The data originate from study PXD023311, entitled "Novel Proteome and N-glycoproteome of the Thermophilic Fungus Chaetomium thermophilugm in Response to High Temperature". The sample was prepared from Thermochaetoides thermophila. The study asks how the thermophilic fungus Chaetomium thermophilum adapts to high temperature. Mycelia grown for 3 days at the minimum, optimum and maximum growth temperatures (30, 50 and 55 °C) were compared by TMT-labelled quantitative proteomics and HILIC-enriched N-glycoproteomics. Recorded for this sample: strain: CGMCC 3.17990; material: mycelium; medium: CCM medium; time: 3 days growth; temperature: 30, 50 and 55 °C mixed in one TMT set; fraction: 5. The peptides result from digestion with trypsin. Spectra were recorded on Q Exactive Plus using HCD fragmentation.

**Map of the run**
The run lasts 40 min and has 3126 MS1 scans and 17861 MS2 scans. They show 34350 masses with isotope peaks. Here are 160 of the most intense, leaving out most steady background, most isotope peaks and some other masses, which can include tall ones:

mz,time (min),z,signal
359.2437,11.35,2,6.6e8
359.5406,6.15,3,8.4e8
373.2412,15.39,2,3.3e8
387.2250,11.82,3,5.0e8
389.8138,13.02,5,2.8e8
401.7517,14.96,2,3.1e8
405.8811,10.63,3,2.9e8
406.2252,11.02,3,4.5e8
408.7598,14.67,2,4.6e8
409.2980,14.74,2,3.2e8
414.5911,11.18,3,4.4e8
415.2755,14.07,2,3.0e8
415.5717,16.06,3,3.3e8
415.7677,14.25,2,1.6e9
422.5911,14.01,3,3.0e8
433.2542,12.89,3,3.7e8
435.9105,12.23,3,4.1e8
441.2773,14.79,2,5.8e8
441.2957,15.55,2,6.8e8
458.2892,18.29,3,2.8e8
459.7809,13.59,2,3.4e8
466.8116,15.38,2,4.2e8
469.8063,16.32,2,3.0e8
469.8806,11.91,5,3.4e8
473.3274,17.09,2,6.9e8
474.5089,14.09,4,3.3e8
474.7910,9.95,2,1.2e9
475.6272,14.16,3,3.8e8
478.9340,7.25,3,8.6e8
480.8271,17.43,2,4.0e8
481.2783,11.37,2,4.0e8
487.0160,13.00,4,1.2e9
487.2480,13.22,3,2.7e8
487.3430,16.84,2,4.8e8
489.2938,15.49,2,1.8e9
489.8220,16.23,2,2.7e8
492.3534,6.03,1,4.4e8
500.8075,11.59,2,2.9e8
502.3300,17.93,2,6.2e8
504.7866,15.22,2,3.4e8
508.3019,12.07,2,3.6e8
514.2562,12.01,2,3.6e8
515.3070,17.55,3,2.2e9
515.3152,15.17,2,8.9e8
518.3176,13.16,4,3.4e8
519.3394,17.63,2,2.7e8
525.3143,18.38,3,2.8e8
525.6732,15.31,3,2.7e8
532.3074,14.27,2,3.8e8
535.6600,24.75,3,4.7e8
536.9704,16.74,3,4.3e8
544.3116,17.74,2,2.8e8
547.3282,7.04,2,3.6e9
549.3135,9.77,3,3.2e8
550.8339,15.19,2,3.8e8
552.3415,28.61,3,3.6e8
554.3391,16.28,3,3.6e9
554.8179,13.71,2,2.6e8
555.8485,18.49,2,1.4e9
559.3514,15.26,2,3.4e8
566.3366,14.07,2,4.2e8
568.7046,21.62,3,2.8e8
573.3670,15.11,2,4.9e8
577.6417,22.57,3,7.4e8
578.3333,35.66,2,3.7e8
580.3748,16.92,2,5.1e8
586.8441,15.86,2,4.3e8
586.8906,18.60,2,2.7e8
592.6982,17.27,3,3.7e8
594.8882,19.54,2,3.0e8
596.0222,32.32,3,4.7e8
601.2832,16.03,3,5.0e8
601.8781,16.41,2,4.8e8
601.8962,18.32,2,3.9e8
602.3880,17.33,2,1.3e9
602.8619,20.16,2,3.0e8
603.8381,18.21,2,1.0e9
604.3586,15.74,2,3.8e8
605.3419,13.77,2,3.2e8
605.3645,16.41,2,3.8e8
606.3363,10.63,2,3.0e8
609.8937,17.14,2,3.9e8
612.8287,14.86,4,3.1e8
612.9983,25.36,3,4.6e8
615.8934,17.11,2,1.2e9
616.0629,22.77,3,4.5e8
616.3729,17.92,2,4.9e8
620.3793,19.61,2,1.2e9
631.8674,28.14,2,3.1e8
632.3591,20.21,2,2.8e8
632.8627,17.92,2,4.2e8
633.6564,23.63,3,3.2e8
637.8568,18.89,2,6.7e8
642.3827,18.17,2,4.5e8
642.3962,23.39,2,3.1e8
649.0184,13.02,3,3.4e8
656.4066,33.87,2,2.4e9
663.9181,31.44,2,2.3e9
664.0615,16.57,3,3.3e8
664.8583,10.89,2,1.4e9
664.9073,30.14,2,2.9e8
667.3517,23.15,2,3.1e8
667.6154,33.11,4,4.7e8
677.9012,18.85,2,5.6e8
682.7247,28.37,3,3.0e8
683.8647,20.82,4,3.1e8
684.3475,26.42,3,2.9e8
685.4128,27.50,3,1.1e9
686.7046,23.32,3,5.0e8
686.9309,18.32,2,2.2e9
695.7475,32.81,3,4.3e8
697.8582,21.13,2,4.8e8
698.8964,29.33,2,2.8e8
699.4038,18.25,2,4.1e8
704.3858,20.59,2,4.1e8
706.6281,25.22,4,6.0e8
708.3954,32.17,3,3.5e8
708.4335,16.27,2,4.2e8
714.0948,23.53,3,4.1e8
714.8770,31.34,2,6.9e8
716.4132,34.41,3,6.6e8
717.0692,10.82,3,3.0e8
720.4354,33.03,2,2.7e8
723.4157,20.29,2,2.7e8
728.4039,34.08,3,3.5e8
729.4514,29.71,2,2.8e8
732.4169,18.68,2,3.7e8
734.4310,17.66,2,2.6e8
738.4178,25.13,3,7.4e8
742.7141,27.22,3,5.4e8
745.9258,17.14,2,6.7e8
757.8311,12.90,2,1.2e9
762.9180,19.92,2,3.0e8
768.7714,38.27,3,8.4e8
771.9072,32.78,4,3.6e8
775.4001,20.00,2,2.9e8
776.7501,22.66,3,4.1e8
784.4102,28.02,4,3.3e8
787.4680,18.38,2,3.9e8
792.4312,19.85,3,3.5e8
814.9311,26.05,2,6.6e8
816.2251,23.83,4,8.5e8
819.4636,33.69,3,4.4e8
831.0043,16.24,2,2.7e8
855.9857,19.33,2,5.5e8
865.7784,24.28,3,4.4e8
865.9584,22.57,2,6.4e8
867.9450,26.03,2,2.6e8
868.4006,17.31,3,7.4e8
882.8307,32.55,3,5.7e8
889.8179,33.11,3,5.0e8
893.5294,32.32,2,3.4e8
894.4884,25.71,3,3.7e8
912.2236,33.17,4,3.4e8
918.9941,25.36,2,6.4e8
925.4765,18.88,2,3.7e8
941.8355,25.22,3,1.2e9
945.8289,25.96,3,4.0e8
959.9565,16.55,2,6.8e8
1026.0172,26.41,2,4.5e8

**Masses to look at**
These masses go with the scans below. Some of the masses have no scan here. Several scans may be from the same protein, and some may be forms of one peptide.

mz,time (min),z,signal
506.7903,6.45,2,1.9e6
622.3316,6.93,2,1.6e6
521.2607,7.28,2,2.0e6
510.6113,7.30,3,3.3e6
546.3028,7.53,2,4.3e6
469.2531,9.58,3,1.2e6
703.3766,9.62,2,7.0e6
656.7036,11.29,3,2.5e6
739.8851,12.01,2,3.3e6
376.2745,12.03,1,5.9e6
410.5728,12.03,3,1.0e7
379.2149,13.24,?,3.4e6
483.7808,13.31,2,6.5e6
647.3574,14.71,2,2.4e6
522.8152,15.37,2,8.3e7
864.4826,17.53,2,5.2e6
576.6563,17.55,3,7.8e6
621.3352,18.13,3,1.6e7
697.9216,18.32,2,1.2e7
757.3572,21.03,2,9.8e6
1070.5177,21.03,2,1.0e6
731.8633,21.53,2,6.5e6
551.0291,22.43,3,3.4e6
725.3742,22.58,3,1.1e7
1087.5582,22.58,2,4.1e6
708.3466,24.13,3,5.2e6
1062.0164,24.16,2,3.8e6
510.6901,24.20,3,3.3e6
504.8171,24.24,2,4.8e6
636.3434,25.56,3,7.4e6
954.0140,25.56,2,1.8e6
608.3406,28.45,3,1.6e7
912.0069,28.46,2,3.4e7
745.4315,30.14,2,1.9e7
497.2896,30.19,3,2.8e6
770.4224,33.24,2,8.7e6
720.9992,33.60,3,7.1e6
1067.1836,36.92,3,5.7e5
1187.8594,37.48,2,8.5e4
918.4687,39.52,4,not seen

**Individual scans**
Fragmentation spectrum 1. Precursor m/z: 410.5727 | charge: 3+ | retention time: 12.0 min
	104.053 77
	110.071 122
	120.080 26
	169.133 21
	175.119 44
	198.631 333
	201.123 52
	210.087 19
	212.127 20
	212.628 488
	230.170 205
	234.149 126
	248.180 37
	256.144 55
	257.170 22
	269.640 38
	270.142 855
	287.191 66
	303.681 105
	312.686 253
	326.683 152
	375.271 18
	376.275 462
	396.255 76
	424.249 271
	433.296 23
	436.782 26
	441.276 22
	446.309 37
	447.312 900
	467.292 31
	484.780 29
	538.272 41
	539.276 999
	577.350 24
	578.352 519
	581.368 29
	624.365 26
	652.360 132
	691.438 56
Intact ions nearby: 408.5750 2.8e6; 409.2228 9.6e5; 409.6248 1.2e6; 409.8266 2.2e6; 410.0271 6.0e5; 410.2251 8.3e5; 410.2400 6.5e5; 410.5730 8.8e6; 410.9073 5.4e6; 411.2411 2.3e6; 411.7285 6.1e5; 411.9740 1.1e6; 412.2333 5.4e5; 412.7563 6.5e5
Sequence: [+229.1629]-GHDLMAK[+229.1629]
Assignment confidence: 99%
Interpreted peaks: 104.05 (immonium M), 110.07 (immonium H), 212.63 (b2(2+)), 230.17 (intact tag), 270.14 (b3(2+)), 287.19 (b1), 326.68 (b4(2+)), 376.28 (y1), 396.26 (a2), 424.25 (b2), 447.31 (y2), 539.28 (b3), 578.35 (y3), 624.37 (a4), 652.36 (b4), 691.44 (y4)

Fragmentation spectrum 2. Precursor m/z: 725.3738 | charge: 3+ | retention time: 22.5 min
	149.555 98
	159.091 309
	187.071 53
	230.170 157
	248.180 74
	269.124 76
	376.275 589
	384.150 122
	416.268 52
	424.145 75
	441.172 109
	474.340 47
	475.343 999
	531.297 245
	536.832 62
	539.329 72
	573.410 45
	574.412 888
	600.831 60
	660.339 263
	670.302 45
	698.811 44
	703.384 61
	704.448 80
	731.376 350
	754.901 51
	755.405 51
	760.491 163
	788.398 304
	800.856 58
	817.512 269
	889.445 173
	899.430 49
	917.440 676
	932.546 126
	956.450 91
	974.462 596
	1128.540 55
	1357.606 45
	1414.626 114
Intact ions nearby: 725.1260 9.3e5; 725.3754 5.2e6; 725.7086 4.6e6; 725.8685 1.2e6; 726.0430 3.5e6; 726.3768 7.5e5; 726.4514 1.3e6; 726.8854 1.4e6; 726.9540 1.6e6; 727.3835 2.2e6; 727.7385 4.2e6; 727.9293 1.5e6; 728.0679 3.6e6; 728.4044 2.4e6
Sequence: [+229.1629]-SVDEAGEGPGNDGWVVK[+229.1629]
Assignment confidence: 99%
Interpreted peaks: 159.09 (immonium W), 187.07 (int GE), 230.17 (intact tag), 269.12 (int PGN), 376.28 (y1), 384.15 (int PGND), 416.27 (b2), 441.17 (int PGNDG), 475.34 (y2), 531.30 (b3), 574.41 (y3), 600.83 (y9(2+)), 660.34 (b4), 703.38 (a5), 731.38 (b5), 760.49 (y4), 788.40 (b6), 817.51 (y5), 889.45 (a7), 899.43 (b7-H2O), 917.44 (b7), 932.55 (y6), 956.45 (b8-H2O), 974.46 (b8), 1128.54 (b10), 1357.61 (b12), 1414.63 (b13)

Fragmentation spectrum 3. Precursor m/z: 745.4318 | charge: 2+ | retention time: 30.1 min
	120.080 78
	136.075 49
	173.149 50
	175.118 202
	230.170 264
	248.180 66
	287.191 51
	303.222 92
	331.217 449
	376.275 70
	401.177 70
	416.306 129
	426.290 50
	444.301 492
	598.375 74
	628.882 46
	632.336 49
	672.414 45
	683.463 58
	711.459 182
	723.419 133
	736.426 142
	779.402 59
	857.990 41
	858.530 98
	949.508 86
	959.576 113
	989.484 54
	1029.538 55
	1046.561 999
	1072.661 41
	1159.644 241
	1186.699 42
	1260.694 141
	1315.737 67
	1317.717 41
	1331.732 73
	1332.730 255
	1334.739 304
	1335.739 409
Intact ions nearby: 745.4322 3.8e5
Sequence: [+229.1629]-TLPGLFTLNER
Assignment confidence: 99%
Interpreted peaks: 120.08 (immonium F), 175.12 (y1), 230.17 (intact tag), 303.22 (a1), 331.22 (b1), 401.18 (y3-NH3), 416.31 (a2), 426.29 (b2-H2O), 444.30 (b2), 598.38 (b4), 632.34 (y5), 683.46 (a5), 711.46 (b5), 736.43 (p-H2O(2+)), 779.40 (y6), 858.53 (b6), 949.51 (y8), 959.58 (b7), 1029.54 (y9-NH3), 1046.56 (y9), 1072.66 (b8), 1159.64 (y10), 1186.70 (b9), 1315.74 (b10)

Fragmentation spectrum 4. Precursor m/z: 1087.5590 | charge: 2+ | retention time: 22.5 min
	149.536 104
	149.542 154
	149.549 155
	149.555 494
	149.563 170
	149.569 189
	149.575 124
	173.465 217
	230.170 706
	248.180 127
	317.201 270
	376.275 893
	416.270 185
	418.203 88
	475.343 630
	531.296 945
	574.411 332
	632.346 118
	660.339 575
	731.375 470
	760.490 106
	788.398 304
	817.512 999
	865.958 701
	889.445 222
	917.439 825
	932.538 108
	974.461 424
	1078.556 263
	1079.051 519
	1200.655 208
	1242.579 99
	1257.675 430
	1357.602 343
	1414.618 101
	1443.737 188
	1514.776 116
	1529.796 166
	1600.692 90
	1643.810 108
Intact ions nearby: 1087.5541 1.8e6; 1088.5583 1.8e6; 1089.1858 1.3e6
The same neutral mass as scan 2, at another charge and at about the same time. The peaks in common include scan 2's b12, b13, y1, y2, y3, y4, y5 and y6.
Sequence: [+229.1629]-SVDEAGEGPGNDGWVVK[+229.1629]
Assignment confidence: 99%
Interpreted peaks: 230.17 (intact tag), 317.20 (b1), 376.28 (y1), 416.27 (b2), 475.34 (y2), 531.30 (b3), 574.41 (y3), 632.35 (a4), 660.34 (b4), 731.38 (b5), 760.49 (y4), 788.40 (b6), 817.51 (y5), 889.45 (a7), 917.44 (b7), 932.54 (y6), 974.46 (b8), 1078.56 (p-H2O(2+)), 1079.05 (p-NH3(2+)), 1200.66 (y9), 1242.58 (b11), 1257.68 (y10), 1357.60 (b12), 1414.62 (b13), 1443.74 (y12), 1514.78 (y13), 1600.69 (b14), 1643.81 (y14)

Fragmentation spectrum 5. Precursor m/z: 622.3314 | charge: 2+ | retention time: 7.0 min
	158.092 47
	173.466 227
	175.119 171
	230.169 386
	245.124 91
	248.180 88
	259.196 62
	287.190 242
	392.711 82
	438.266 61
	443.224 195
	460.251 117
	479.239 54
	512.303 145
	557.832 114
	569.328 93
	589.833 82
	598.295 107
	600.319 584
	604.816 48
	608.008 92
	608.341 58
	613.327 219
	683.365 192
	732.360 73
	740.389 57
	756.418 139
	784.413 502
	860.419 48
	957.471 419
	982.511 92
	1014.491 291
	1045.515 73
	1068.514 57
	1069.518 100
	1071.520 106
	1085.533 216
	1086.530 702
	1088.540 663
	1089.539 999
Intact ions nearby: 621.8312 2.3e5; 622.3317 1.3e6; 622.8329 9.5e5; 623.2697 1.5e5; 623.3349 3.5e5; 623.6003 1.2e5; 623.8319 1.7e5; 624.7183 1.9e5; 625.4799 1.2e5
Sequence: [+229.1629]-GPGAGNTPTSR
Assignment confidence: 99%
Interpreted peaks: 158.09 (y1-NH3), 175.12 (y1), 230.17 (intact tag), 245.12 (y2-NH3), 259.20 (a1), 287.19 (b1), 443.22 (y4-NH3), 460.25 (y4), 479.24 (y10(2+)), 512.30 (b4), 569.33 (b5), 613.33 (p-H2O(2+)), 683.37 (b6), 732.36 (y7), 756.42 (a7), 784.41 (b7), 860.42 (y9), 957.47 (y10), 982.51 (b9)

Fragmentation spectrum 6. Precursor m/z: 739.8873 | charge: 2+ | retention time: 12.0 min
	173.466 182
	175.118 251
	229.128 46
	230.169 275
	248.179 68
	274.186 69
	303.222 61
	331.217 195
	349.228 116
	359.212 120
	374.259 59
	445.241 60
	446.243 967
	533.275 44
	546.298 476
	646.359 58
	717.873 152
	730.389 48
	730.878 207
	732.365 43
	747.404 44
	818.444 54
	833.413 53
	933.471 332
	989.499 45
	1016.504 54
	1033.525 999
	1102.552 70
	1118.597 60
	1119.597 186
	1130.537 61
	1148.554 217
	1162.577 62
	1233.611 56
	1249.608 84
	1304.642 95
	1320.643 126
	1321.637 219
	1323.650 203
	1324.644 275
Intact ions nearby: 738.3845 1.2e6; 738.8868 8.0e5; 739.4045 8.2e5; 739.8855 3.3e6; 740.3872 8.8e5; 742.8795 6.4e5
Sequence: [+229.1629]-TN[+0.9840]SLTADTQAAR
Assignment confidence: 99%
Interpreted peaks: 175.12 (y1), 229.13 (y2-NH3), 230.17 (intact tag), 303.22 (a1), 331.22 (b1), 446.24 (b2), 533.28 (b3), 546.30 (y5), 646.36 (b4), 730.88 (p-H2O(2+)), 732.37 (y7), 747.40 (b5), 818.44 (b6), 833.41 (y8), 933.47 (b7), 1016.50 (b8-H2O), 1033.53 (y10), 1130.54 (y11-H2O), 1148.55 (y11), 1162.58 (b9), 1233.61 (b10), 1304.64 (b11)

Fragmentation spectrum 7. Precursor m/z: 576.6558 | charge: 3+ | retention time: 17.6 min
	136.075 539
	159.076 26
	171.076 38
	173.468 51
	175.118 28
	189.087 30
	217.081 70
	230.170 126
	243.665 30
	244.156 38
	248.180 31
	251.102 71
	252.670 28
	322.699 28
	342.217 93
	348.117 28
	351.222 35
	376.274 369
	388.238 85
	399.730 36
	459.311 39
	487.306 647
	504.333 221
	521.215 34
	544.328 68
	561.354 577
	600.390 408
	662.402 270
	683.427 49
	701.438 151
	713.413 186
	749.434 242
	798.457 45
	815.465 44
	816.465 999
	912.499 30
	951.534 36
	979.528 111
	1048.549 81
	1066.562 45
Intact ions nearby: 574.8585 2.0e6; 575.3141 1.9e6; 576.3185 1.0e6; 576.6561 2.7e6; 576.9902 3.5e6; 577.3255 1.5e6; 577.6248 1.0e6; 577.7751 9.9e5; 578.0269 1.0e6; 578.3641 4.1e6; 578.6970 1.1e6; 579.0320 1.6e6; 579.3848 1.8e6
Sequence: [+229.1629]-SAVITDYSTGQK[+229.1629]
Assignment confidence: 99%
Interpreted peaks: 136.08 (immonium Y), 159.08 (int TG), 171.08 (int ST-H2O), 189.09 (int ST), 217.08 (int TD), 230.17 (intact tag), 244.16 (y2-NH3(2+)), 251.10 (int YS), 252.67 (y2(2+)), 322.70 (y4-H2O(2+)), 376.27 (y1), 388.24 (b2), 459.31 (a3), 487.31 (b3), 504.33 (y2), 544.33 (y3-NH3), 561.35 (y3), 600.39 (b4), 662.40 (y4), 683.43 (b5-H2O), 701.44 (b5), 749.43 (y5), 798.46 (b6-H2O), 816.47 (b6), 912.50 (y6), 951.53 (a7), 979.53 (b7), 1048.55 (b8-H2O), 1066.56 (b8)

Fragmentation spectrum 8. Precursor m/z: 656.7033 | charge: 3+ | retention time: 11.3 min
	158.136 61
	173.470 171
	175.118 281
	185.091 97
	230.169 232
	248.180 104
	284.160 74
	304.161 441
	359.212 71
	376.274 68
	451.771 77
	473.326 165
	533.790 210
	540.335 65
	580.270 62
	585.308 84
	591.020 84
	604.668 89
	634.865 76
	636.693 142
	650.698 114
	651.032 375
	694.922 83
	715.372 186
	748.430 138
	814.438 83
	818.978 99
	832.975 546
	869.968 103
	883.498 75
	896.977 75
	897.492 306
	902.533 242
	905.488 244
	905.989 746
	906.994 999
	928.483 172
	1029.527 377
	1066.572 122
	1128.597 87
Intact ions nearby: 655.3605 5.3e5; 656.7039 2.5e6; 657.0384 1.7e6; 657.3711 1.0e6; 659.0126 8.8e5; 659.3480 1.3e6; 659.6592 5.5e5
Sequence: [+229.1629]-EK[+229.1629]ADK[+229.1629]EFEER
Assignment confidence: 98%
Interpreted peaks: 175.12 (y1), 230.17 (intact tag), 304.16 (y2), 359.21 (b1), 451.77 (b4(2+)), 533.79 (y6(2+)), 580.27 (y4), 650.70 (p-H2O(3+)), 651.03 (p-NH3(3+)), 694.92 (b6(2+)), 832.98 (b8(2+)), 897.49 (b9(2+)), 902.53 (b4), 1066.57 (y6)

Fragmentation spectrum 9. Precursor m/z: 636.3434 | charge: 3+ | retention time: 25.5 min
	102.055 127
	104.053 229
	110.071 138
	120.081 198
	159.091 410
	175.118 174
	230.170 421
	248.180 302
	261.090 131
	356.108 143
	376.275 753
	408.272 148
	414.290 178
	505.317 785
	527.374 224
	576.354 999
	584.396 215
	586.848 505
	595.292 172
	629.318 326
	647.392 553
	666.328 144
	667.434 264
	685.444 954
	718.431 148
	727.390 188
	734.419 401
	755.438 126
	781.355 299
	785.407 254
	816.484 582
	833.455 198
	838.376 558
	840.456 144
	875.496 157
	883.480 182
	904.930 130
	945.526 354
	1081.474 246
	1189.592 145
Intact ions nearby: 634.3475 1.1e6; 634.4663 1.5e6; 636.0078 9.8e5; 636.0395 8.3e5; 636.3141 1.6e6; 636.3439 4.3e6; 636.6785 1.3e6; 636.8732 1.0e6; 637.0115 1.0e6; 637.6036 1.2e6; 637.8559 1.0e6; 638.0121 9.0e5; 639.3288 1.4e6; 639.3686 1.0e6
Sequence: [+229.1629]-IALGTMEEDAAAEK[+229.1629]
Assignment confidence: 99%
Interpreted peaks: 102.06 (immonium E), 104.05 (immonium M), 230.17 (intact tag), 261.09 (int ME), 376.28 (y1), 414.29 (b2), 505.32 (y2), 527.37 (b3), 576.35 (y3), 584.40 (b4), 647.39 (y4), 667.43 (b5-H2O), 685.44 (b5), 718.43 (y5), 816.48 (b6), 833.46 (y6), 945.53 (b7), 1189.59 (b9)

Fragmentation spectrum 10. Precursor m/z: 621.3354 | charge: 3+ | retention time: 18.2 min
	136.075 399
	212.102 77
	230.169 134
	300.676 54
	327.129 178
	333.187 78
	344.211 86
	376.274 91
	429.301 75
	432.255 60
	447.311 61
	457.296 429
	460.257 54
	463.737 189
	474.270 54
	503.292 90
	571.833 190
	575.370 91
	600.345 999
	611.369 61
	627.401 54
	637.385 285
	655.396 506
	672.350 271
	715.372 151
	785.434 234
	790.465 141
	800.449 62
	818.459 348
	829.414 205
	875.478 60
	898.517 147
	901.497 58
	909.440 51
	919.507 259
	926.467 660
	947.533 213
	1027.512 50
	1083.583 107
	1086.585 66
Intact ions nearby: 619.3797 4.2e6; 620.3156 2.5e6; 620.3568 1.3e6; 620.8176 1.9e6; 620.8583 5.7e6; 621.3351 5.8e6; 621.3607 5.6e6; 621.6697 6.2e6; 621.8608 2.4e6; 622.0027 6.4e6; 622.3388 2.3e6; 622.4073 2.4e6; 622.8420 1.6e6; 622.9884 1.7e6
Sequence: unknown

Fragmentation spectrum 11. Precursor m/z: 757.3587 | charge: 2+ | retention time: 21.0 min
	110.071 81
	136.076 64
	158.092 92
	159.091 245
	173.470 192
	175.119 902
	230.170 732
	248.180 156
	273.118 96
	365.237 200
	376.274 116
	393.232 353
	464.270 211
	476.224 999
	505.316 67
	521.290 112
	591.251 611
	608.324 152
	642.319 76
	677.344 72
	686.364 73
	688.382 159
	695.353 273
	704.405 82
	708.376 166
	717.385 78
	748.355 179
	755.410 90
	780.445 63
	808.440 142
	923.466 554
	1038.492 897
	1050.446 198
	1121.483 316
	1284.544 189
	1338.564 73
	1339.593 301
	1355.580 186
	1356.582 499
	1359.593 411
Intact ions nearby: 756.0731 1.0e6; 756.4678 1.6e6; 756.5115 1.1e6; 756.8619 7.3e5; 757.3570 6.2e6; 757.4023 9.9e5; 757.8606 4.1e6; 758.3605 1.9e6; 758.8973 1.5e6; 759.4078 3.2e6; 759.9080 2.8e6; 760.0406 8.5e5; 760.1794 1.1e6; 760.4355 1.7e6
Sequence: [+229.1629]-YAGSSIDDWDR
Assignment confidence: 99%
Interpreted peaks: 136.08 (immonium Y), 158.09 (y1-NH3), 159.09 (immonium W), 175.12 (y1), 230.17 (intact tag), 273.12 (y2-NH3), 365.24 (a1), 393.23 (b1), 464.27 (b2), 476.22 (y3), 521.29 (b3), 591.25 (y4), 608.32 (b4), 677.34 (b5-H2O), 695.35 (b5), 748.36 (p-H2O(2+)), 780.45 (a6), 808.44 (b6), 923.47 (b7), 1038.49 (b8), 1050.45 (y9), 1121.48 (y10), 1339.59 (b10)

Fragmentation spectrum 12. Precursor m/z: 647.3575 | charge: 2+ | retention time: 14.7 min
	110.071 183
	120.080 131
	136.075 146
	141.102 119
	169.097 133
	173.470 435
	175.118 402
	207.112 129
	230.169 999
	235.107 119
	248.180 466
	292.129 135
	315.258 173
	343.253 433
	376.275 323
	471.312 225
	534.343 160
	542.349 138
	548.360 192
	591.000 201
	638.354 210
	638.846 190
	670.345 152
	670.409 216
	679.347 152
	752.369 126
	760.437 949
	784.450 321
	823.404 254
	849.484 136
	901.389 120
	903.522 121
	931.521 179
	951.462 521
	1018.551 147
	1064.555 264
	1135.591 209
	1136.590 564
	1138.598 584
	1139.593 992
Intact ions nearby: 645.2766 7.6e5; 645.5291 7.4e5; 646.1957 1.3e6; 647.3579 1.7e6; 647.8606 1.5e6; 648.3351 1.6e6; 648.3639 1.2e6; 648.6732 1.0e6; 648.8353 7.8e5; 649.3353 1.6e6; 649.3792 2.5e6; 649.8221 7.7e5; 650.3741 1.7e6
Sequence: [+229.1629]-LQAQGGFSTR
Assignment confidence: 99%
Interpreted peaks: 120.08 (immonium F), 175.12 (y1), 230.17 (intact tag), 292.13 (int GFS), 315.26 (a1), 343.25 (b1), 471.31 (b2), 542.35 (b3), 638.35 (p-H2O(2+)), 638.85 (p-NH3(2+)), 670.41 (b4), 752.37 (y7), 784.45 (b6), 823.40 (y8), 903.52 (a7), 931.52 (b7), 951.46 (y9), 1018.55 (b8)

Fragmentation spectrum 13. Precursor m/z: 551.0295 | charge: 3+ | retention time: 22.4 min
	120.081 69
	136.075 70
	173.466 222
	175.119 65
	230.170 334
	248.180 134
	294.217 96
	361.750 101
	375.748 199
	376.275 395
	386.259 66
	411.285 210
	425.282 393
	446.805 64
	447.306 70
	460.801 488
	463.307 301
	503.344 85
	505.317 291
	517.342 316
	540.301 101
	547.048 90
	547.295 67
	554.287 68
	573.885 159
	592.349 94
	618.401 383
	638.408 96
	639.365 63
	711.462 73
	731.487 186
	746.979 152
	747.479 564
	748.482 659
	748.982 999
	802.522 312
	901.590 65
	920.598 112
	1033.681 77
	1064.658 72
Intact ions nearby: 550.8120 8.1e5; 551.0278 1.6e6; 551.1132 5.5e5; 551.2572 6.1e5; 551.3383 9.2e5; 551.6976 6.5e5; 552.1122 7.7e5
Sequence: [+229.1629]-K[+229.1629]YVAILEK[+229.1629]
Assignment confidence: 99%
Interpreted peaks: 136.08 (immonium Y), 230.17 (intact tag), 294.22 (b1(2+)), 375.75 (b2(2+)), 376.28 (y1), 425.28 (b3(2+)), 460.80 (b4(2+)), 505.32 (y2), 517.34 (b5(2+)), 573.89 (b6(2+)), 618.40 (y3), 638.41 (b7(2+)), 731.49 (y4), 802.52 (y5), 901.59 (y6), 920.60 (b4), 1033.68 (b5), 1064.66 (y7)

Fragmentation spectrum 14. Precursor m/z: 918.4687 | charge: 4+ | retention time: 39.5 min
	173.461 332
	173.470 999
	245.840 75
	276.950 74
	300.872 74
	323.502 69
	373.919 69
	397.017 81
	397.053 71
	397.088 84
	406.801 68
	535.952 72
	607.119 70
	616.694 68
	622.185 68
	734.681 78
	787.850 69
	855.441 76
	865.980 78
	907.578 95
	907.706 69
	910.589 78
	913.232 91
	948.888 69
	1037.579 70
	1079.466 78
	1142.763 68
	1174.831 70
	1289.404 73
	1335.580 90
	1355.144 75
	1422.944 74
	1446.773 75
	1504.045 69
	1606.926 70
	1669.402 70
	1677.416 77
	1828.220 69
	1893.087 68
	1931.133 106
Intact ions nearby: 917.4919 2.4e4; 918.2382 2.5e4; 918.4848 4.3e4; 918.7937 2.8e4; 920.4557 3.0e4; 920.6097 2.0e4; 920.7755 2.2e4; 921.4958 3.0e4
Sequence: none found

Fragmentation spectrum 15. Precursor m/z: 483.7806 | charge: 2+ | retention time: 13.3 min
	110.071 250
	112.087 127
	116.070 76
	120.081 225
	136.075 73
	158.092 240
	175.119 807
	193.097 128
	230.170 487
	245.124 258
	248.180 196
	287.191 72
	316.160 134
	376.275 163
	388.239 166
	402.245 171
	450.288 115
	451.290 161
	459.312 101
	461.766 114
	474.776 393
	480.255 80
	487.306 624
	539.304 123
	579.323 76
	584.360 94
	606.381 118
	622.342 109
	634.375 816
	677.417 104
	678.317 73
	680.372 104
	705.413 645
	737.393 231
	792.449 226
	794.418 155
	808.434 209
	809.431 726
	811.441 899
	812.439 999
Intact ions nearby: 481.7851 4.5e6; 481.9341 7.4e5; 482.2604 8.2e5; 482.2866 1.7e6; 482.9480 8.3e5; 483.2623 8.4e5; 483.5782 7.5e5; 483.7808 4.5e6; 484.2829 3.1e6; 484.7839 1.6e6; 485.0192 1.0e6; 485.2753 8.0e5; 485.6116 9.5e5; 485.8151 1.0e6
Sequence: [+229.1629]-GTVFASR
Assignment confidence: 99%
Interpreted peaks: 112.09 (immonium R-NH3), 120.08 (immonium F), 158.09 (y1-NH3), 175.12 (y1), 230.17 (intact tag), 245.12 (y2-NH3), 287.19 (b1), 316.16 (y3-NH3), 388.24 (b2), 459.31 (a3), 474.78 (p-H2O(2+)), 480.26 (y4), 487.31 (b3), 579.32 (y5), 606.38 (a4), 634.38 (b4), 677.42 (a5), 680.37 (y6), 705.41 (b5), 792.45 (b6)

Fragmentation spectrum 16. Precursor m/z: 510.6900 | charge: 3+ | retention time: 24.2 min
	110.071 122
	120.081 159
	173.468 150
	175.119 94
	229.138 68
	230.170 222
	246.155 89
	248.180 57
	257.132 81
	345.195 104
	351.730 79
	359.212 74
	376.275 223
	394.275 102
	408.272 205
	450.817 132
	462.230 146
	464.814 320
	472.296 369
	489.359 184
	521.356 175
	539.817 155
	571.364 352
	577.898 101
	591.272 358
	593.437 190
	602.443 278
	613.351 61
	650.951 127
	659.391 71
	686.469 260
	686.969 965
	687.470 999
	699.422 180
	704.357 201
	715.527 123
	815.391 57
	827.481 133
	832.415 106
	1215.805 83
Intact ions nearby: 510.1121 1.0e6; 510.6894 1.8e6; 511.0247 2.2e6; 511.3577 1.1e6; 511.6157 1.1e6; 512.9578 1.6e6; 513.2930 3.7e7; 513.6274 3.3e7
Sequence: [+229.1629]-DK[+229.1629]LILLK[+229.1629]
Assignment confidence: 99%
Interpreted peaks: 230.17 (intact tag), 345.20 (b1), 351.73 (b2(2+)), 376.28 (y1), 408.27 (b3(2+)), 464.81 (b4(2+)), 489.36 (y2), 521.36 (b5(2+)), 577.90 (b6(2+)), 593.44 (y6(2+)), 602.44 (y3), 715.53 (y4)

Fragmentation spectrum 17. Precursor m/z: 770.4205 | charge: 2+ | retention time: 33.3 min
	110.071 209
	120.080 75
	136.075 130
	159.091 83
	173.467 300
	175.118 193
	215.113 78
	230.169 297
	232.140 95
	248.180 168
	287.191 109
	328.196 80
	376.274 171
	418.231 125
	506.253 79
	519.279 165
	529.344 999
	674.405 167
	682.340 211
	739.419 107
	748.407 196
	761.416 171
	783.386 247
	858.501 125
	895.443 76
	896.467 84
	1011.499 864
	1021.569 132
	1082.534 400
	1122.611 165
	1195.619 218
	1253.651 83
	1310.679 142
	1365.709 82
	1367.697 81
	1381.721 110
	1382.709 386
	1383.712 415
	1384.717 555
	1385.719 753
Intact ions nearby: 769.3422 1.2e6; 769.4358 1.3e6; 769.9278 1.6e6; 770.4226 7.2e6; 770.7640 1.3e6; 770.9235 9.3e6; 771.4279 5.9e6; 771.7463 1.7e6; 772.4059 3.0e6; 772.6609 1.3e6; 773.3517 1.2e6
Sequence: [+229.1629]-GMTYTIDALLGR
Assignment confidence: 99%
Interpreted peaks: 136.08 (immonium Y), 175.12 (y1), 215.11 (y2-NH3), 230.17 (intact tag), 232.14 (y2), 287.19 (b1), 328.20 (y3-NH3), 418.23 (b2), 519.28 (b3), 529.34 (y5), 682.34 (b4), 761.42 (p-H2O(2+)), 783.39 (b5), 858.50 (y8), 896.47 (b6), 1011.50 (b7), 1021.57 (y9), 1082.53 (b8), 1122.61 (y10), 1195.62 (b9), 1253.65 (y11)

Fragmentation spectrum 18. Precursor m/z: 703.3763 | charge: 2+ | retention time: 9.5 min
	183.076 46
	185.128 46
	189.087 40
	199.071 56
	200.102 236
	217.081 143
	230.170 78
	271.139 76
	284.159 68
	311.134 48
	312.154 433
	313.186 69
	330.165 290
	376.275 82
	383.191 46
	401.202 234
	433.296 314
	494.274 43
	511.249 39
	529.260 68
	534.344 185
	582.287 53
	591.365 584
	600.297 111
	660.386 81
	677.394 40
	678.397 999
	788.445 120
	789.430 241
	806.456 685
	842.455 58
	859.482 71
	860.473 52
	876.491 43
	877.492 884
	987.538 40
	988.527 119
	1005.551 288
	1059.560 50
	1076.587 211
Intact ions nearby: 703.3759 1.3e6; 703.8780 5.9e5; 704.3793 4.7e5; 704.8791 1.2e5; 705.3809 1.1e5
Sequence: DTIAQAQSGTGK[+229.1629]
Assignment confidence: 99%
Interpreted peaks: 185.13 (int IA), 189.09 (a2), 199.07 (b2-H2O), 200.10 (int AQ), 217.08 (b2), 230.17 (intact tag), 271.14 (int AQA), 312.15 (b3-H2O), 313.19 (int IAQ), 330.17 (b3), 376.28 (y1), 383.19 (b4-H2O), 401.20 (b4), 433.30 (y2), 494.27 (y8-H2O(2+)), 511.25 (b5-H2O), 529.26 (b5), 534.34 (y3), 582.29 (b6-H2O), 591.37 (y4), 600.30 (b6), 660.39 (y5-H2O), 678.40 (y5), 788.45 (y6-H2O), 789.43 (y6-NH3), 806.46 (y6), 859.48 (y7-H2O), 860.47 (y7-NH3), 877.49 (y7), 987.54 (y8-H2O), 988.53 (y8-NH3), 1005.55 (y8), 1059.56 (y9-NH3), 1076.59 (y9)

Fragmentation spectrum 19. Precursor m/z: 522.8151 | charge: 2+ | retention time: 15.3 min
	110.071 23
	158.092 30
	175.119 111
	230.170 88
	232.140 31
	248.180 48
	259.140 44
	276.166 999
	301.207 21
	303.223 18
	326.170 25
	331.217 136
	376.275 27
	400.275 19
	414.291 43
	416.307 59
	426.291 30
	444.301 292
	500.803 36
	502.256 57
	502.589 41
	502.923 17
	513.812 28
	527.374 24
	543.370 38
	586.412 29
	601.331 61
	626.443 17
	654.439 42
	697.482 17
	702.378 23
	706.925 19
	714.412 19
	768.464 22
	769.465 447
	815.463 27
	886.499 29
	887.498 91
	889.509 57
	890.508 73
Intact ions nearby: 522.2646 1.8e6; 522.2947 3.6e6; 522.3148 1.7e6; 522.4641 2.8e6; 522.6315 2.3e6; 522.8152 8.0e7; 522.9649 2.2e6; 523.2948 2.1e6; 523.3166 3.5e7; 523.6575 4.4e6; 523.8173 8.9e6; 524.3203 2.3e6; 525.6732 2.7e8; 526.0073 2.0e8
Sequence: [+229.1629]-TIPIDTR
Assignment confidence: 95%
Interpreted peaks: 158.09 (y1-NH3), 175.12 (y1), 230.17 (intact tag), 259.14 (y2-NH3), 276.17 (y2), 303.22 (a1), 326.17 (int PID), 331.22 (b1), 416.31 (a2), 426.29 (b2-H2O), 444.30 (b2), 513.81 (p-H2O(2+)), 601.33 (y5), 626.44 (a4), 654.44 (b4), 714.41 (y6), 769.47 (b5)

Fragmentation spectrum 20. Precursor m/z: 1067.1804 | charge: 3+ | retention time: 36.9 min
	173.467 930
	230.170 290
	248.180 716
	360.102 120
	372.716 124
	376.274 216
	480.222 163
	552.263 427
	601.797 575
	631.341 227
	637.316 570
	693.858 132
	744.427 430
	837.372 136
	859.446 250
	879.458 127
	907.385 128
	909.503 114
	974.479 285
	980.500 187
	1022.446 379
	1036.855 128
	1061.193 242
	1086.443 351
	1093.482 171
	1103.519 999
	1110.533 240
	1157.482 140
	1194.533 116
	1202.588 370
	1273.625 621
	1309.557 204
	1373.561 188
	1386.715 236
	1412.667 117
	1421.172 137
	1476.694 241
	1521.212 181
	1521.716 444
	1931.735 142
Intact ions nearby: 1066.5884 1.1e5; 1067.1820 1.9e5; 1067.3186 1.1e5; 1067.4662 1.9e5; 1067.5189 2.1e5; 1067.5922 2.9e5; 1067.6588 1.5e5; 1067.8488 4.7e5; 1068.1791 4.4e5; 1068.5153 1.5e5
Sequence: [+229.1629]-QC[+57.0215]IIDDEVALLDVLDTAGQEEYSAM[+15.9949]R
Assignment confidence: 90%
Interpreted peaks: 230.17 (intact tag), 360.10 (int DDE), 480.22 (y4), 631.34 (b3), 744.43 (b4), 837.37 (y7-CH4SO), 859.45 (b5), 974.48 (b6), 1022.45 (y9-CH4SO), 1086.44 (y9), 1093.48 (y10-CH4SO), 1103.52 (b7), 1157.48 (y10), 1194.53 (y11-CH4SO), 1202.59 (b8), 1273.63 (b9), 1309.56 (y12-CH4SO), 1373.56 (y12), 1386.72 (b10), 1521.72 (y14-CH4SO)

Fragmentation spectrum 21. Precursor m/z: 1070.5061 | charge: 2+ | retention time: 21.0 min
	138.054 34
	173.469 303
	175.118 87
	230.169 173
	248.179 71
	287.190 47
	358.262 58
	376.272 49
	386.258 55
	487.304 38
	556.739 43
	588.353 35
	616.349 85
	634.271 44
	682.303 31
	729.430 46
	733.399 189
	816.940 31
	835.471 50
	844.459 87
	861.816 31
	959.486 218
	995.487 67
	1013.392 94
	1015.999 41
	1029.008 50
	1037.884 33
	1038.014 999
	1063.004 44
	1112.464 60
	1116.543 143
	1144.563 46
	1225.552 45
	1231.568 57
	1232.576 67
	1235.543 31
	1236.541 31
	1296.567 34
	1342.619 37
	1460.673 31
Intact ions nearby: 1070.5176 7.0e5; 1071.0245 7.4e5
Sequence: [+229.1629]-GVTELDDGQ[+0.9840]M[+15.9949]DTC[+57.0215]IAIR
Assignment confidence: 65%
Other candidates: [+229.1629]-GVTELDDGQM[+15.9949]DTC[+57.0215]IAIR picked at isotope +1, 25%
A deamidated peptide is hard to tell from a heavier isotope of the unmodified one.
Interpreted peaks for the leading candidate: 175.12 (y1), 230.17 (intact tag), 287.19 (b1), 358.26 (a2), 386.26 (b2), 487.30 (b3), 588.35 (a4), 616.35 (b4), 729.43 (b5), 733.40 (y6), 844.46 (b6), 959.49 (b7)

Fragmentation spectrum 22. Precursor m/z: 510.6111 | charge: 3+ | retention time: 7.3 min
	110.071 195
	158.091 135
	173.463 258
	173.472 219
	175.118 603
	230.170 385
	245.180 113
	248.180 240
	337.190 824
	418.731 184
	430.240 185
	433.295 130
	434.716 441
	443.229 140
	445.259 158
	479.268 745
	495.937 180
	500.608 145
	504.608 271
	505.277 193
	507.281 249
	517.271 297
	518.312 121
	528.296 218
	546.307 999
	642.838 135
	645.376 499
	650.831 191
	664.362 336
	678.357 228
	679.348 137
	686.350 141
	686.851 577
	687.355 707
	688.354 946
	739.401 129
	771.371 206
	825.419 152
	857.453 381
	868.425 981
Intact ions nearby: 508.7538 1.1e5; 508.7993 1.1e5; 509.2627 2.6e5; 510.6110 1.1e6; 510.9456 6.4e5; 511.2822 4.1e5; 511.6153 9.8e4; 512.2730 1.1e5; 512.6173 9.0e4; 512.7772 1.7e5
Sequence: [+229.1629]-AGSTVPDRSPSAR
Assignment confidence: 99%
Interpreted peaks: 158.09 (y1-NH3), 175.12 (y1), 230.17 (intact tag), 337.19 (y6(2+)), 430.24 (y4), 434.72 (y8-NH3(2+)), 443.23 (y8(2+)), 445.26 (b3), 504.61 (p-H2O(3+)), 507.28 (b8(2+)), 517.27 (y5), 518.31 (a4), 528.30 (b4-H2O), 546.31 (b4), 642.84 (b11(2+)), 645.38 (b5), 678.36 (b12(2+)), 771.37 (y7-NH3), 857.45 (b7), 868.43 (y8-NH3)

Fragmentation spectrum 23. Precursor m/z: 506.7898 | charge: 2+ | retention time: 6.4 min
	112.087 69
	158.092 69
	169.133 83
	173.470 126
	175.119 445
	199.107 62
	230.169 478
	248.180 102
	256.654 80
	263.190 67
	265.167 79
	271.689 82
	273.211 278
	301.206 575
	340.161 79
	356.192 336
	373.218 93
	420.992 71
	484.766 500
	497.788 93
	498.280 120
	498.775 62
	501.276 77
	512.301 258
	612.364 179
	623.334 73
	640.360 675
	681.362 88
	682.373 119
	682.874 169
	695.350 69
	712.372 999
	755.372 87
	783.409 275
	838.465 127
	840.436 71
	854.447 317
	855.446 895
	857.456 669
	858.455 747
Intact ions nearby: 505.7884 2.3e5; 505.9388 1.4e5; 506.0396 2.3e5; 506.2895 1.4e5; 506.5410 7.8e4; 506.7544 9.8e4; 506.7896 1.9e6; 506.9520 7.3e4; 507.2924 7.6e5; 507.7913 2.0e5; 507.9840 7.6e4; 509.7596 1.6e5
Sequence: [+229.1629]-APNQPTR
Assignment confidence: 95%
Interpreted peaks: 112.09 (immonium R-NH3), 158.09 (y1-NH3), 175.12 (y1), 199.11 (int PT), 230.17 (intact tag), 273.21 (a1), 301.21 (b1), 340.16 (int PNQ), 356.19 (y3-NH3), 373.22 (y3), 497.79 (p-H2O(2+)), 498.28 (p-NH3(2+)), 501.28 (y4), 512.30 (b3), 612.36 (a4), 623.33 (b4-NH3), 640.36 (b4), 695.35 (y6-NH3), 712.37 (y6), 838.47 (b6)

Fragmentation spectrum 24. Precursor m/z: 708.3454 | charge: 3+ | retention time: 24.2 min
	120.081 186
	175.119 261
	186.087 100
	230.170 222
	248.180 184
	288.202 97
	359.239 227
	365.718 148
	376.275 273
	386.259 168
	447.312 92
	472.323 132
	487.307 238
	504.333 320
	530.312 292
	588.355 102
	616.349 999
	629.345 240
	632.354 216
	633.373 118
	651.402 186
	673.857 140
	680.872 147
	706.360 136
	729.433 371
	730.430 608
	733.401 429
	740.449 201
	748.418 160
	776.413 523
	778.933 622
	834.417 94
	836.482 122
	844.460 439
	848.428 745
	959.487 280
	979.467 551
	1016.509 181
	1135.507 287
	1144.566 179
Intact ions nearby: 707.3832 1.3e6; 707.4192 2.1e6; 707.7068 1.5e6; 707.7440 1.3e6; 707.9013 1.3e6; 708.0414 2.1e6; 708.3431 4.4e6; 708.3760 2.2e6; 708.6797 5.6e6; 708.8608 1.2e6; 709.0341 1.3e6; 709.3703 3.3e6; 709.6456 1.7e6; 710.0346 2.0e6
Sequence: [+229.1629]-GVTELDDGQMDTC[+57.0215]IAIR
Assignment confidence: 99%
Interpreted peaks: 175.12 (y1), 186.09 (int GQ), 230.17 (intact tag), 288.20 (y2), 359.24 (y3), 386.26 (b2), 472.32 (y4), 487.31 (b3), 588.36 (a4), 616.35 (b4), 632.35 (y5), 729.43 (b5), 733.40 (y6), 844.46 (b6), 848.43 (y7), 959.49 (b7), 979.47 (y8), 1016.51 (b8), 1144.57 (b9)
Further peaks fit a co-eluting peptide: [+229.1629]-TYPDAGEGDLFPEQK[+229.1629], charge 3, m/z 709.03; its peaks: 376.28 (y1), 504.33 (y2), 633.37 (y3), 706.36 (b4), 730.43 (y4), 834.42 (b6), 1135.51 (b9)

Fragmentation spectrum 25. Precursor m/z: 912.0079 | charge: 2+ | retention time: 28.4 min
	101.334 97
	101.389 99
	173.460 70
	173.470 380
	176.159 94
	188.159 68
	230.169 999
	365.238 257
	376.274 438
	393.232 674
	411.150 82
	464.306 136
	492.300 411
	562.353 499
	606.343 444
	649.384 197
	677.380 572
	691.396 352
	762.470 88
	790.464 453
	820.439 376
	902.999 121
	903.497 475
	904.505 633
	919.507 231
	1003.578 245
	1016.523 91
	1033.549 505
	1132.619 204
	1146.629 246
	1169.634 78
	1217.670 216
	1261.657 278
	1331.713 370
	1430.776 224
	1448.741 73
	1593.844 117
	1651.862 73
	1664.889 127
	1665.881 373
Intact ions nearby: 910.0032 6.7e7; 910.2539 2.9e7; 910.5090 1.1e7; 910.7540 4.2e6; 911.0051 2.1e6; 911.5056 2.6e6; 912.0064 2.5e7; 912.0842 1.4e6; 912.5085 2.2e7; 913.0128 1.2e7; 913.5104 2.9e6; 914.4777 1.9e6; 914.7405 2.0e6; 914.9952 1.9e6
Sequence: [+229.1629]-YVNAINVEEWK[+229.1629]
Assignment confidence: 99%
Interpreted peaks: 230.17 (intact tag), 365.24 (a1), 376.27 (y1), 393.23 (b1), 464.31 (a2), 492.30 (b2), 562.35 (y2), 606.34 (b3), 649.38 (a4), 677.38 (b4), 691.40 (y3), 762.47 (a5), 790.46 (b5), 820.44 (y4), 903.00 (p-H2O(2+)), 903.50 (p-NH3(2+)), 904.51 (b6), 919.51 (y5), 1003.58 (b7), 1016.52 (y6-NH3), 1033.55 (y6), 1132.62 (b8), 1146.63 (y7), 1217.67 (y8), 1261.66 (b9), 1331.71 (y9), 1430.78 (y10)

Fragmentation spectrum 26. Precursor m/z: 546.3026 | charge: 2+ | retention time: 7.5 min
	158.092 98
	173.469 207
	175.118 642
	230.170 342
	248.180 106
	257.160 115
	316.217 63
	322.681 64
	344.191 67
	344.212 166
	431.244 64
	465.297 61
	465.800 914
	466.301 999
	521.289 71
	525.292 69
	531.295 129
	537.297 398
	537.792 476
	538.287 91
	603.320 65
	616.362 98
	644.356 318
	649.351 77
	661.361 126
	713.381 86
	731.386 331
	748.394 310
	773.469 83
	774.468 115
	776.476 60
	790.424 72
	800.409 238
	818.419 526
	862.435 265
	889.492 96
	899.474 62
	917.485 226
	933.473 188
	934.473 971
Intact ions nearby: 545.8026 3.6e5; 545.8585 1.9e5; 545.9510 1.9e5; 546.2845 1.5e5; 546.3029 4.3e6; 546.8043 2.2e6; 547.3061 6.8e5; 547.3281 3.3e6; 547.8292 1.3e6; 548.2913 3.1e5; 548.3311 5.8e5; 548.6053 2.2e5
Sequence: [+229.1629]-NSGGVSSVR
Assignment confidence: 99%
Interpreted peaks: 158.09 (y1-NH3), 175.12 (y1), 230.17 (intact tag), 257.16 (y2-NH3), 316.22 (a1), 344.19 (y3-NH3), 344.21 (b1), 431.24 (b2), 537.30 (p-H2O(2+)), 537.79 (p-NH3(2+)), 616.36 (a5), 644.36 (b5), 661.36 (y7), 713.38 (b6-H2O), 731.39 (b6), 748.39 (y8), 790.42 (a7), 800.41 (b7-H2O), 818.42 (b7), 889.49 (a8), 899.47 (b8-H2O), 917.49 (b8)

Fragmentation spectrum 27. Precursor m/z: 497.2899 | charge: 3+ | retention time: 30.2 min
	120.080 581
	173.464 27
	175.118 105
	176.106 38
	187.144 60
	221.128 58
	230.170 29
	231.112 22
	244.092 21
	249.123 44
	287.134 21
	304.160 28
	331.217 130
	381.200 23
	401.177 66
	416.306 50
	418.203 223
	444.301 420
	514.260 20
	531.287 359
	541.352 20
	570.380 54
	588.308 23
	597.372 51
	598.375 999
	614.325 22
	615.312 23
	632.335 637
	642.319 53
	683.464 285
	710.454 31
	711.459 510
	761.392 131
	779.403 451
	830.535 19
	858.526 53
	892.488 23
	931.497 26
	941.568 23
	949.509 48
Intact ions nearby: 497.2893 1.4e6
The same neutral mass as scan 3, in a different charge state and at about the same time. Recurring here: scan 3's b2, b4, b5, b6, y1, y5, y6 and y8.
Sequence: [+229.1629]-TLPGLFTLNER
Assignment confidence: 99%
Interpreted peaks: 120.08 (immonium F), 175.12 (y1), 221.13 (int FT-CO), 230.17 (intact tag), 231.11 (int FT-H2O), 244.09 (int NE), 249.12 (int FT), 287.13 (y2-NH3), 304.16 (y2), 331.22 (b1), 381.20 (y6-H2O(2+)), 401.18 (y3-NH3), 416.31 (a2), 418.20 (y3), 444.30 (b2), 514.26 (y4-NH3), 531.29 (y4), 541.35 (b3), 570.38 (a4), 598.38 (b4), 614.33 (y5-H2O), 615.31 (y5-NH3), 632.34 (y5), 683.46 (a5), 711.46 (b5), 761.39 (y6-H2O), 779.40 (y6), 830.54 (a6), 858.53 (b6), 892.49 (y7), 931.50 (y8-H2O), 941.57 (b7-H2O), 949.51 (y8)

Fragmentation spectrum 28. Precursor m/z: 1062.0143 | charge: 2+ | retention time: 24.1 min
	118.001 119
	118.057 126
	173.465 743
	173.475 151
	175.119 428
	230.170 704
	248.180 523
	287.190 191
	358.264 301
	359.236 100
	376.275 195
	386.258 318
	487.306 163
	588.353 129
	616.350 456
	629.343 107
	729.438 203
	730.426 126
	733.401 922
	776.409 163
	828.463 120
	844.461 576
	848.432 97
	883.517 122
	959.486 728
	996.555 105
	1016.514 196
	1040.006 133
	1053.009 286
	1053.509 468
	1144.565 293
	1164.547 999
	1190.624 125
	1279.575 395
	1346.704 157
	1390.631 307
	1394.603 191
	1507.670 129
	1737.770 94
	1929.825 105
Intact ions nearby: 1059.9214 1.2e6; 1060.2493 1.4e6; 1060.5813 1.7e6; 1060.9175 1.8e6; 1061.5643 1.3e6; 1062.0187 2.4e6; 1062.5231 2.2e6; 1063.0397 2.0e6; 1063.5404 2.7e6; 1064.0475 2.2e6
Same neutral mass as scan 24, in a different charge state and at about the same time. Shared peaks include scan 24's b6, b7, b8, b9, y1, y3, y6 and y7.
Sequence: [+229.1629]-GVTELDDGQMDTC[+57.0215]IAIR
Assignment confidence: 99%
Interpreted peaks: 175.12 (y1), 230.17 (intact tag), 287.19 (b1), 358.26 (a2), 359.24 (y3), 386.26 (b2), 487.31 (b3), 588.35 (a4), 616.35 (b4), 729.44 (b5), 733.40 (y6), 844.46 (b6), 848.43 (y7), 959.49 (b7), 1016.51 (b8), 1053.01 (p-H2O(2+)), 1053.51 (p-NH3(2+)), 1144.57 (b9), 1164.55 (y10), 1279.58 (y11), 1390.63 (b11), 1394.60 (y12), 1507.67 (y13), 1737.77 (y15)

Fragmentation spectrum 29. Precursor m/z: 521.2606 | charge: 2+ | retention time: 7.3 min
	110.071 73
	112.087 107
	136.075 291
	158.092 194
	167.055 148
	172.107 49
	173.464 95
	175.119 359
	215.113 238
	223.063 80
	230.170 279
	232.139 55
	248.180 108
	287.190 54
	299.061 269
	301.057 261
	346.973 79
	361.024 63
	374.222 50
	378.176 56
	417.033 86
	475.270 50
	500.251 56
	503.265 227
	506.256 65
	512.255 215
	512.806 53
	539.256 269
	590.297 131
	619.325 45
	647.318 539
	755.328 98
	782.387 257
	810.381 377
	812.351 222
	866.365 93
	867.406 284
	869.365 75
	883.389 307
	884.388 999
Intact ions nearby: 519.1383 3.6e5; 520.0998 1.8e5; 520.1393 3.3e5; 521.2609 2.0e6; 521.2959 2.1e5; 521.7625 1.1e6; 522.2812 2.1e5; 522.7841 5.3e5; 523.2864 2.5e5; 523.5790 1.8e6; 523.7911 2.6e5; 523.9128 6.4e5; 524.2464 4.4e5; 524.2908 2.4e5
Sequence: [+229.1629]-GSESGYGR
Assignment confidence: 99%
Interpreted peaks: 112.09 (immonium R-NH3), 136.08 (immonium Y), 158.09 (y1-NH3), 175.12 (y1), 215.11 (y2-NH3), 230.17 (intact tag), 232.14 (y2), 287.19 (b1), 374.22 (b2), 475.27 (a3), 503.27 (b3), 512.26 (p-H2O(2+)), 539.26 (y5), 590.30 (b4), 619.33 (a5), 647.32 (b5), 755.33 (y7), 782.39 (a6), 810.38 (b6), 867.41 (b7)

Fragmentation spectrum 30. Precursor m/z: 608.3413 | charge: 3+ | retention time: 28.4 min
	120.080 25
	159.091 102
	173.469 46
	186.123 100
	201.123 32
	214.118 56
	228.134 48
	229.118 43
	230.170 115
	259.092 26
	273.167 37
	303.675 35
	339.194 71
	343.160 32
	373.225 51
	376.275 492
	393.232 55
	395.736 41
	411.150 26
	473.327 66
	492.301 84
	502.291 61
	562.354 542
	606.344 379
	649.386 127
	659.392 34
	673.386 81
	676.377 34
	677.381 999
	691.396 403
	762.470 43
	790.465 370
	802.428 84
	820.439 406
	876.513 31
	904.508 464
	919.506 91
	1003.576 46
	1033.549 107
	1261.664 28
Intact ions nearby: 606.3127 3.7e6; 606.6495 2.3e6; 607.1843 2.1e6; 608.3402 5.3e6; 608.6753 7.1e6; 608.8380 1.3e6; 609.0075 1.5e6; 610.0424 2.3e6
Same neutral mass as scan 25, in a different charge state and at about the same time. The peaks in common include scan 25's b7, b9, y1, y2, y3, y4, y5 and y6.
Sequence: [+229.1629]-YVNAINVEEWK[+229.1629]
Assignment confidence: 99%
Interpreted peaks: 159.09 (immonium W), 186.12 (int VN-CO), 201.12 (int VE-CO), 214.12 (int VN), 228.13 (int IN), 229.12 (int VE), 230.17 (intact tag), 259.09 (int EE), 273.17 (y2-NH3(2+)), 343.16 (int NVE), 376.28 (y1), 393.23 (b1), 492.30 (b2), 562.35 (y2), 606.34 (b3), 649.39 (a4), 673.39 (y3-H2O), 677.38 (b4), 691.40 (y3), 762.47 (a5), 790.47 (b5), 802.43 (y4-H2O), 820.44 (y4), 876.51 (a6), 904.51 (b6), 919.51 (y5), 1003.58 (b7), 1033.55 (y6), 1261.66 (b9)

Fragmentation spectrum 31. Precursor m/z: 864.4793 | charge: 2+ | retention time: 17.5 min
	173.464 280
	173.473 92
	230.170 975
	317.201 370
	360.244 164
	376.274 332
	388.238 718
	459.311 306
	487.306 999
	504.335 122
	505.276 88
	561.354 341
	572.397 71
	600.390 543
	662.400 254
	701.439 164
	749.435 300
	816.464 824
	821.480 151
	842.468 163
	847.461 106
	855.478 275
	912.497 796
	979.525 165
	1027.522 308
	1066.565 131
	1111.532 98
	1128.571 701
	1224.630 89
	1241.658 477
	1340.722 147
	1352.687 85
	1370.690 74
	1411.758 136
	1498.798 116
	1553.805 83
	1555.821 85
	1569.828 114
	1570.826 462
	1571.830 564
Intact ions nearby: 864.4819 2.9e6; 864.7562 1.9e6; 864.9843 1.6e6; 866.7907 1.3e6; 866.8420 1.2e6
The same neutral mass as scan 7, in a different charge state and at about the same time. Shared peaks include that scan's b7, b8, y1, y2, y3, y4, y5 and y6.
Sequence: [+229.1629]-SAVITDYSTGQK[+229.1629]
Assignment confidence: 99%
Interpreted peaks: 230.17 (intact tag), 317.20 (b1), 360.24 (a2), 376.27 (y1), 388.24 (b2), 459.31 (a3), 487.31 (b3), 504.34 (y2), 561.35 (y3), 572.40 (a4), 600.39 (b4), 662.40 (y4), 701.44 (b5), 749.44 (y5), 816.46 (b6), 855.48 (p-H2O(2+)), 912.50 (y6), 979.53 (b7), 1027.52 (y7), 1066.57 (b8), 1128.57 (y8), 1224.63 (b10), 1241.66 (y9), 1340.72 (y10), 1352.69 (b11), 1411.76 (y11)

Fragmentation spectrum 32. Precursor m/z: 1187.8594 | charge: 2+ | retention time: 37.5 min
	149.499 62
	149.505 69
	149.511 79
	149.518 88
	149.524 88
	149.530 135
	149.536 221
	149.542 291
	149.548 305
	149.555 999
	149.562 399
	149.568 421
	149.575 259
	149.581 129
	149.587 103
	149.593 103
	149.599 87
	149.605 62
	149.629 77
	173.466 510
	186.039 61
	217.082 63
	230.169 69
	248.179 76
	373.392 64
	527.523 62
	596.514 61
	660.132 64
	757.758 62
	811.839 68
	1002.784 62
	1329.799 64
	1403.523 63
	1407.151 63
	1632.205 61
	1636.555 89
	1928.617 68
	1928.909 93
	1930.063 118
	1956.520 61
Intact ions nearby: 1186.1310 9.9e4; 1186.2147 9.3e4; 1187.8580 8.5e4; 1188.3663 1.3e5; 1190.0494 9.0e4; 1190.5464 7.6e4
Sequence: no confident match

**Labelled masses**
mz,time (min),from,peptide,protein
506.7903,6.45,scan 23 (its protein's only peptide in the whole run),[+229.1629]-APNQPTR,Putative actin-related protein (G0S519) (rests on one peptide)
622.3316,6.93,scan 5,[+229.1629]-GPGAGNTPTSR,Putative mitochondrial carrier protein (G0SEF2)
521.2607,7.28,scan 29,[+229.1629]-GSESGYGR,Crh-like protein (G0SCM1)
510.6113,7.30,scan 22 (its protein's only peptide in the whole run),[+229.1629]-AGSTVPDRSPSAR,Adenylyl cyclase-associated protein (G0S645) (rests on one peptide)
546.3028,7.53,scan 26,[+229.1629]-NSGGVSSVR,Uncharacterized protein (G0SEG8)
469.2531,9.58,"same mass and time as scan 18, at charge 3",DTIAQAQSGTGK[+229.1629],RNA helicase (G0S768)
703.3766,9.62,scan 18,DTIAQAQSGTGK[+229.1629],RNA helicase (G0S768)
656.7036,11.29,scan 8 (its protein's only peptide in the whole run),[+229.1629]-EK[+229.1629]ADK[+229.1629]EFEER,PRKR-interacting protein 1 (G0RZC1) (rests on one peptide)
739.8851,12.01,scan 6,[+229.1629]-TN[+0.9840]SLTADTQAAR,PSD1
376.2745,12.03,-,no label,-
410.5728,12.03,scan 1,[+229.1629]-GHDLMAK[+229.1629],Acyltransferase MbtK/IucB-like conserved domain-containing protein (G0S3H4)
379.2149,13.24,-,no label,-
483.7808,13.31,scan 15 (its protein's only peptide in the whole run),[+229.1629]-GTVFASR,Uncharacterized protein (G0S2Q2) (rests on one peptide)
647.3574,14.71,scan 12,[+229.1629]-LQAQGGFSTR,Putative mitochondrial carrier protein (G0SEF2)
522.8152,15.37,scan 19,[+229.1629]-TIPIDTR,Putative carbohydrate binding protein (G0S2Z5)
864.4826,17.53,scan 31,[+229.1629]-SAVITDYSTGQK[+229.1629],Crh-like protein (G0SCM1)
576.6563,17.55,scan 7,[+229.1629]-SAVITDYSTGQK[+229.1629],Crh-like protein (G0SCM1)
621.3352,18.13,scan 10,no label,-
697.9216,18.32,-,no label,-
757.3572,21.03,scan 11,[+229.1629]-YAGSSIDDWDR,Acyltransferase MbtK/IucB-like conserved domain-containing protein (G0S3H4)
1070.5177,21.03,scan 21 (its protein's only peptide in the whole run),[+229.1629]-GVTELDDGQ[+0.9840]M[+15.9949]DTC[+57.0215]IAIR (uncertain),Anthranilate synthase component I-like protein (G0S9D5) (rests on one peptide)
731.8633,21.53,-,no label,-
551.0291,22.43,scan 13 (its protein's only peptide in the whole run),[+229.1629]-K[+229.1629]YVAILEK[+229.1629],Striatin N-terminal domain-containing protein (G0RYQ9) (rests on one peptide)
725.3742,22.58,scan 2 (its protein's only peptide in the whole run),[+229.1629]-SVDEAGEGPGNDGWVVK[+229.1629],Tubulin-tyrosine ligase-like protein (G0SAN5) (rests on one peptide)
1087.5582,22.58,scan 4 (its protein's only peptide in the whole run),[+229.1629]-SVDEAGEGPGNDGWVVK[+229.1629],Tubulin-tyrosine ligase-like protein (G0SAN5) (rests on one peptide)
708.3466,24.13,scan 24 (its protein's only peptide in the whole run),[+229.1629]-GVTELDDGQMDTC[+57.0215]IAIR,Anthranilate synthase component I-like protein (G0S9D5) (rests on one peptide)
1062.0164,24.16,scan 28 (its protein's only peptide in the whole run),[+229.1629]-GVTELDDGQMDTC[+57.0215]IAIR,Anthranilate synthase component I-like protein (G0S9D5) (rests on one peptide)
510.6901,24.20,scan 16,[+229.1629]-DK[+229.1629]LILLK[+229.1629],Uncharacterized protein (G0SEG8)
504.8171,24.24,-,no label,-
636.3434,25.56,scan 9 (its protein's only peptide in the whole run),[+229.1629]-IALGTMEEDAAAEK[+229.1629],Mtf2-like C-terminal domain-containing protein (G0SB87) (rests on one peptide)
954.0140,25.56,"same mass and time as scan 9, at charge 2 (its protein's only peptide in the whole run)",[+229.1629]-IALGTMEEDAAAEK[+229.1629],Mtf2-like C-terminal domain-containing protein (G0SB87) (rests on one peptide)
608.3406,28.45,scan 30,[+229.1629]-YVNAINVEEWK[+229.1629],Putative carbohydrate binding protein (G0S2Z5)
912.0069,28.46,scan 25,[+229.1629]-YVNAINVEEWK[+229.1629],Putative carbohydrate binding protein (G0S2Z5)
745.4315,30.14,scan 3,[+229.1629]-TLPGLFTLNER,PSD1
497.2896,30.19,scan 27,[+229.1629]-TLPGLFTLNER,PSD1
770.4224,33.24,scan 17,[+229.1629]-GMTYTIDALLGR,PSD1
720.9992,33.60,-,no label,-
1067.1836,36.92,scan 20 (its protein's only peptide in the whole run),[+229.1629]-QC[+57.0215]IIDDEVALLDVLDTAGQEEYSAM[+15.9949]R,Ras-like protein (G0S3W0) (rests on one peptide)
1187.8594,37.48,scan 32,no label,-
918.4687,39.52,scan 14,no label,-

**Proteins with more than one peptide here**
- Scans 1 and 11: 2 peptides of Acyltransferase MbtK/IucB-like conserved domain-containing protein (CTHT_0021050, G0S3H4, Chaetomium thermophilum). These scans cover residues 167-173 and 425-435 of its 494 residues.
- Scans 3, 6, 17 and 27: 3 peptides of Phosphatidylserine decarboxylase proenzyme 1, mitochondrial (PSD1, G0SGZ1, Chaetomium thermophilum). These scans cover residues 211-222, 369-379 and 414-425 of its 514 residues.
- Scans 5 and 12: 2 peptides of Putative mitochondrial carrier protein (CTHT_0063530, G0SEF2, Chaetomium thermophilum). These scans cover residues 127-136 and 249-259 of its 481 residues.
- Scans 7, 29 and 31: 2 peptides of Crh-like protein (CTHT_0057720, G0SCM1, Chaetomium thermophilum). These scans cover residues 143-150 and 240-251 of its 423 residues.
- Scans 16 and 26: 2 peptides of Uncharacterized protein (CTHT_0063700, G0SEG8, Chaetomium thermophilum). These scans cover residues 26-32 and 373-381 of its 452 residues.
- Scans 19, 25 and 30: 2 peptides of Putative carbohydrate binding protein (CTHT_0019080, G0S2Z5, Chaetomium thermophilum). These scans cover residues 243-249 and 309-319 of its 341 residues.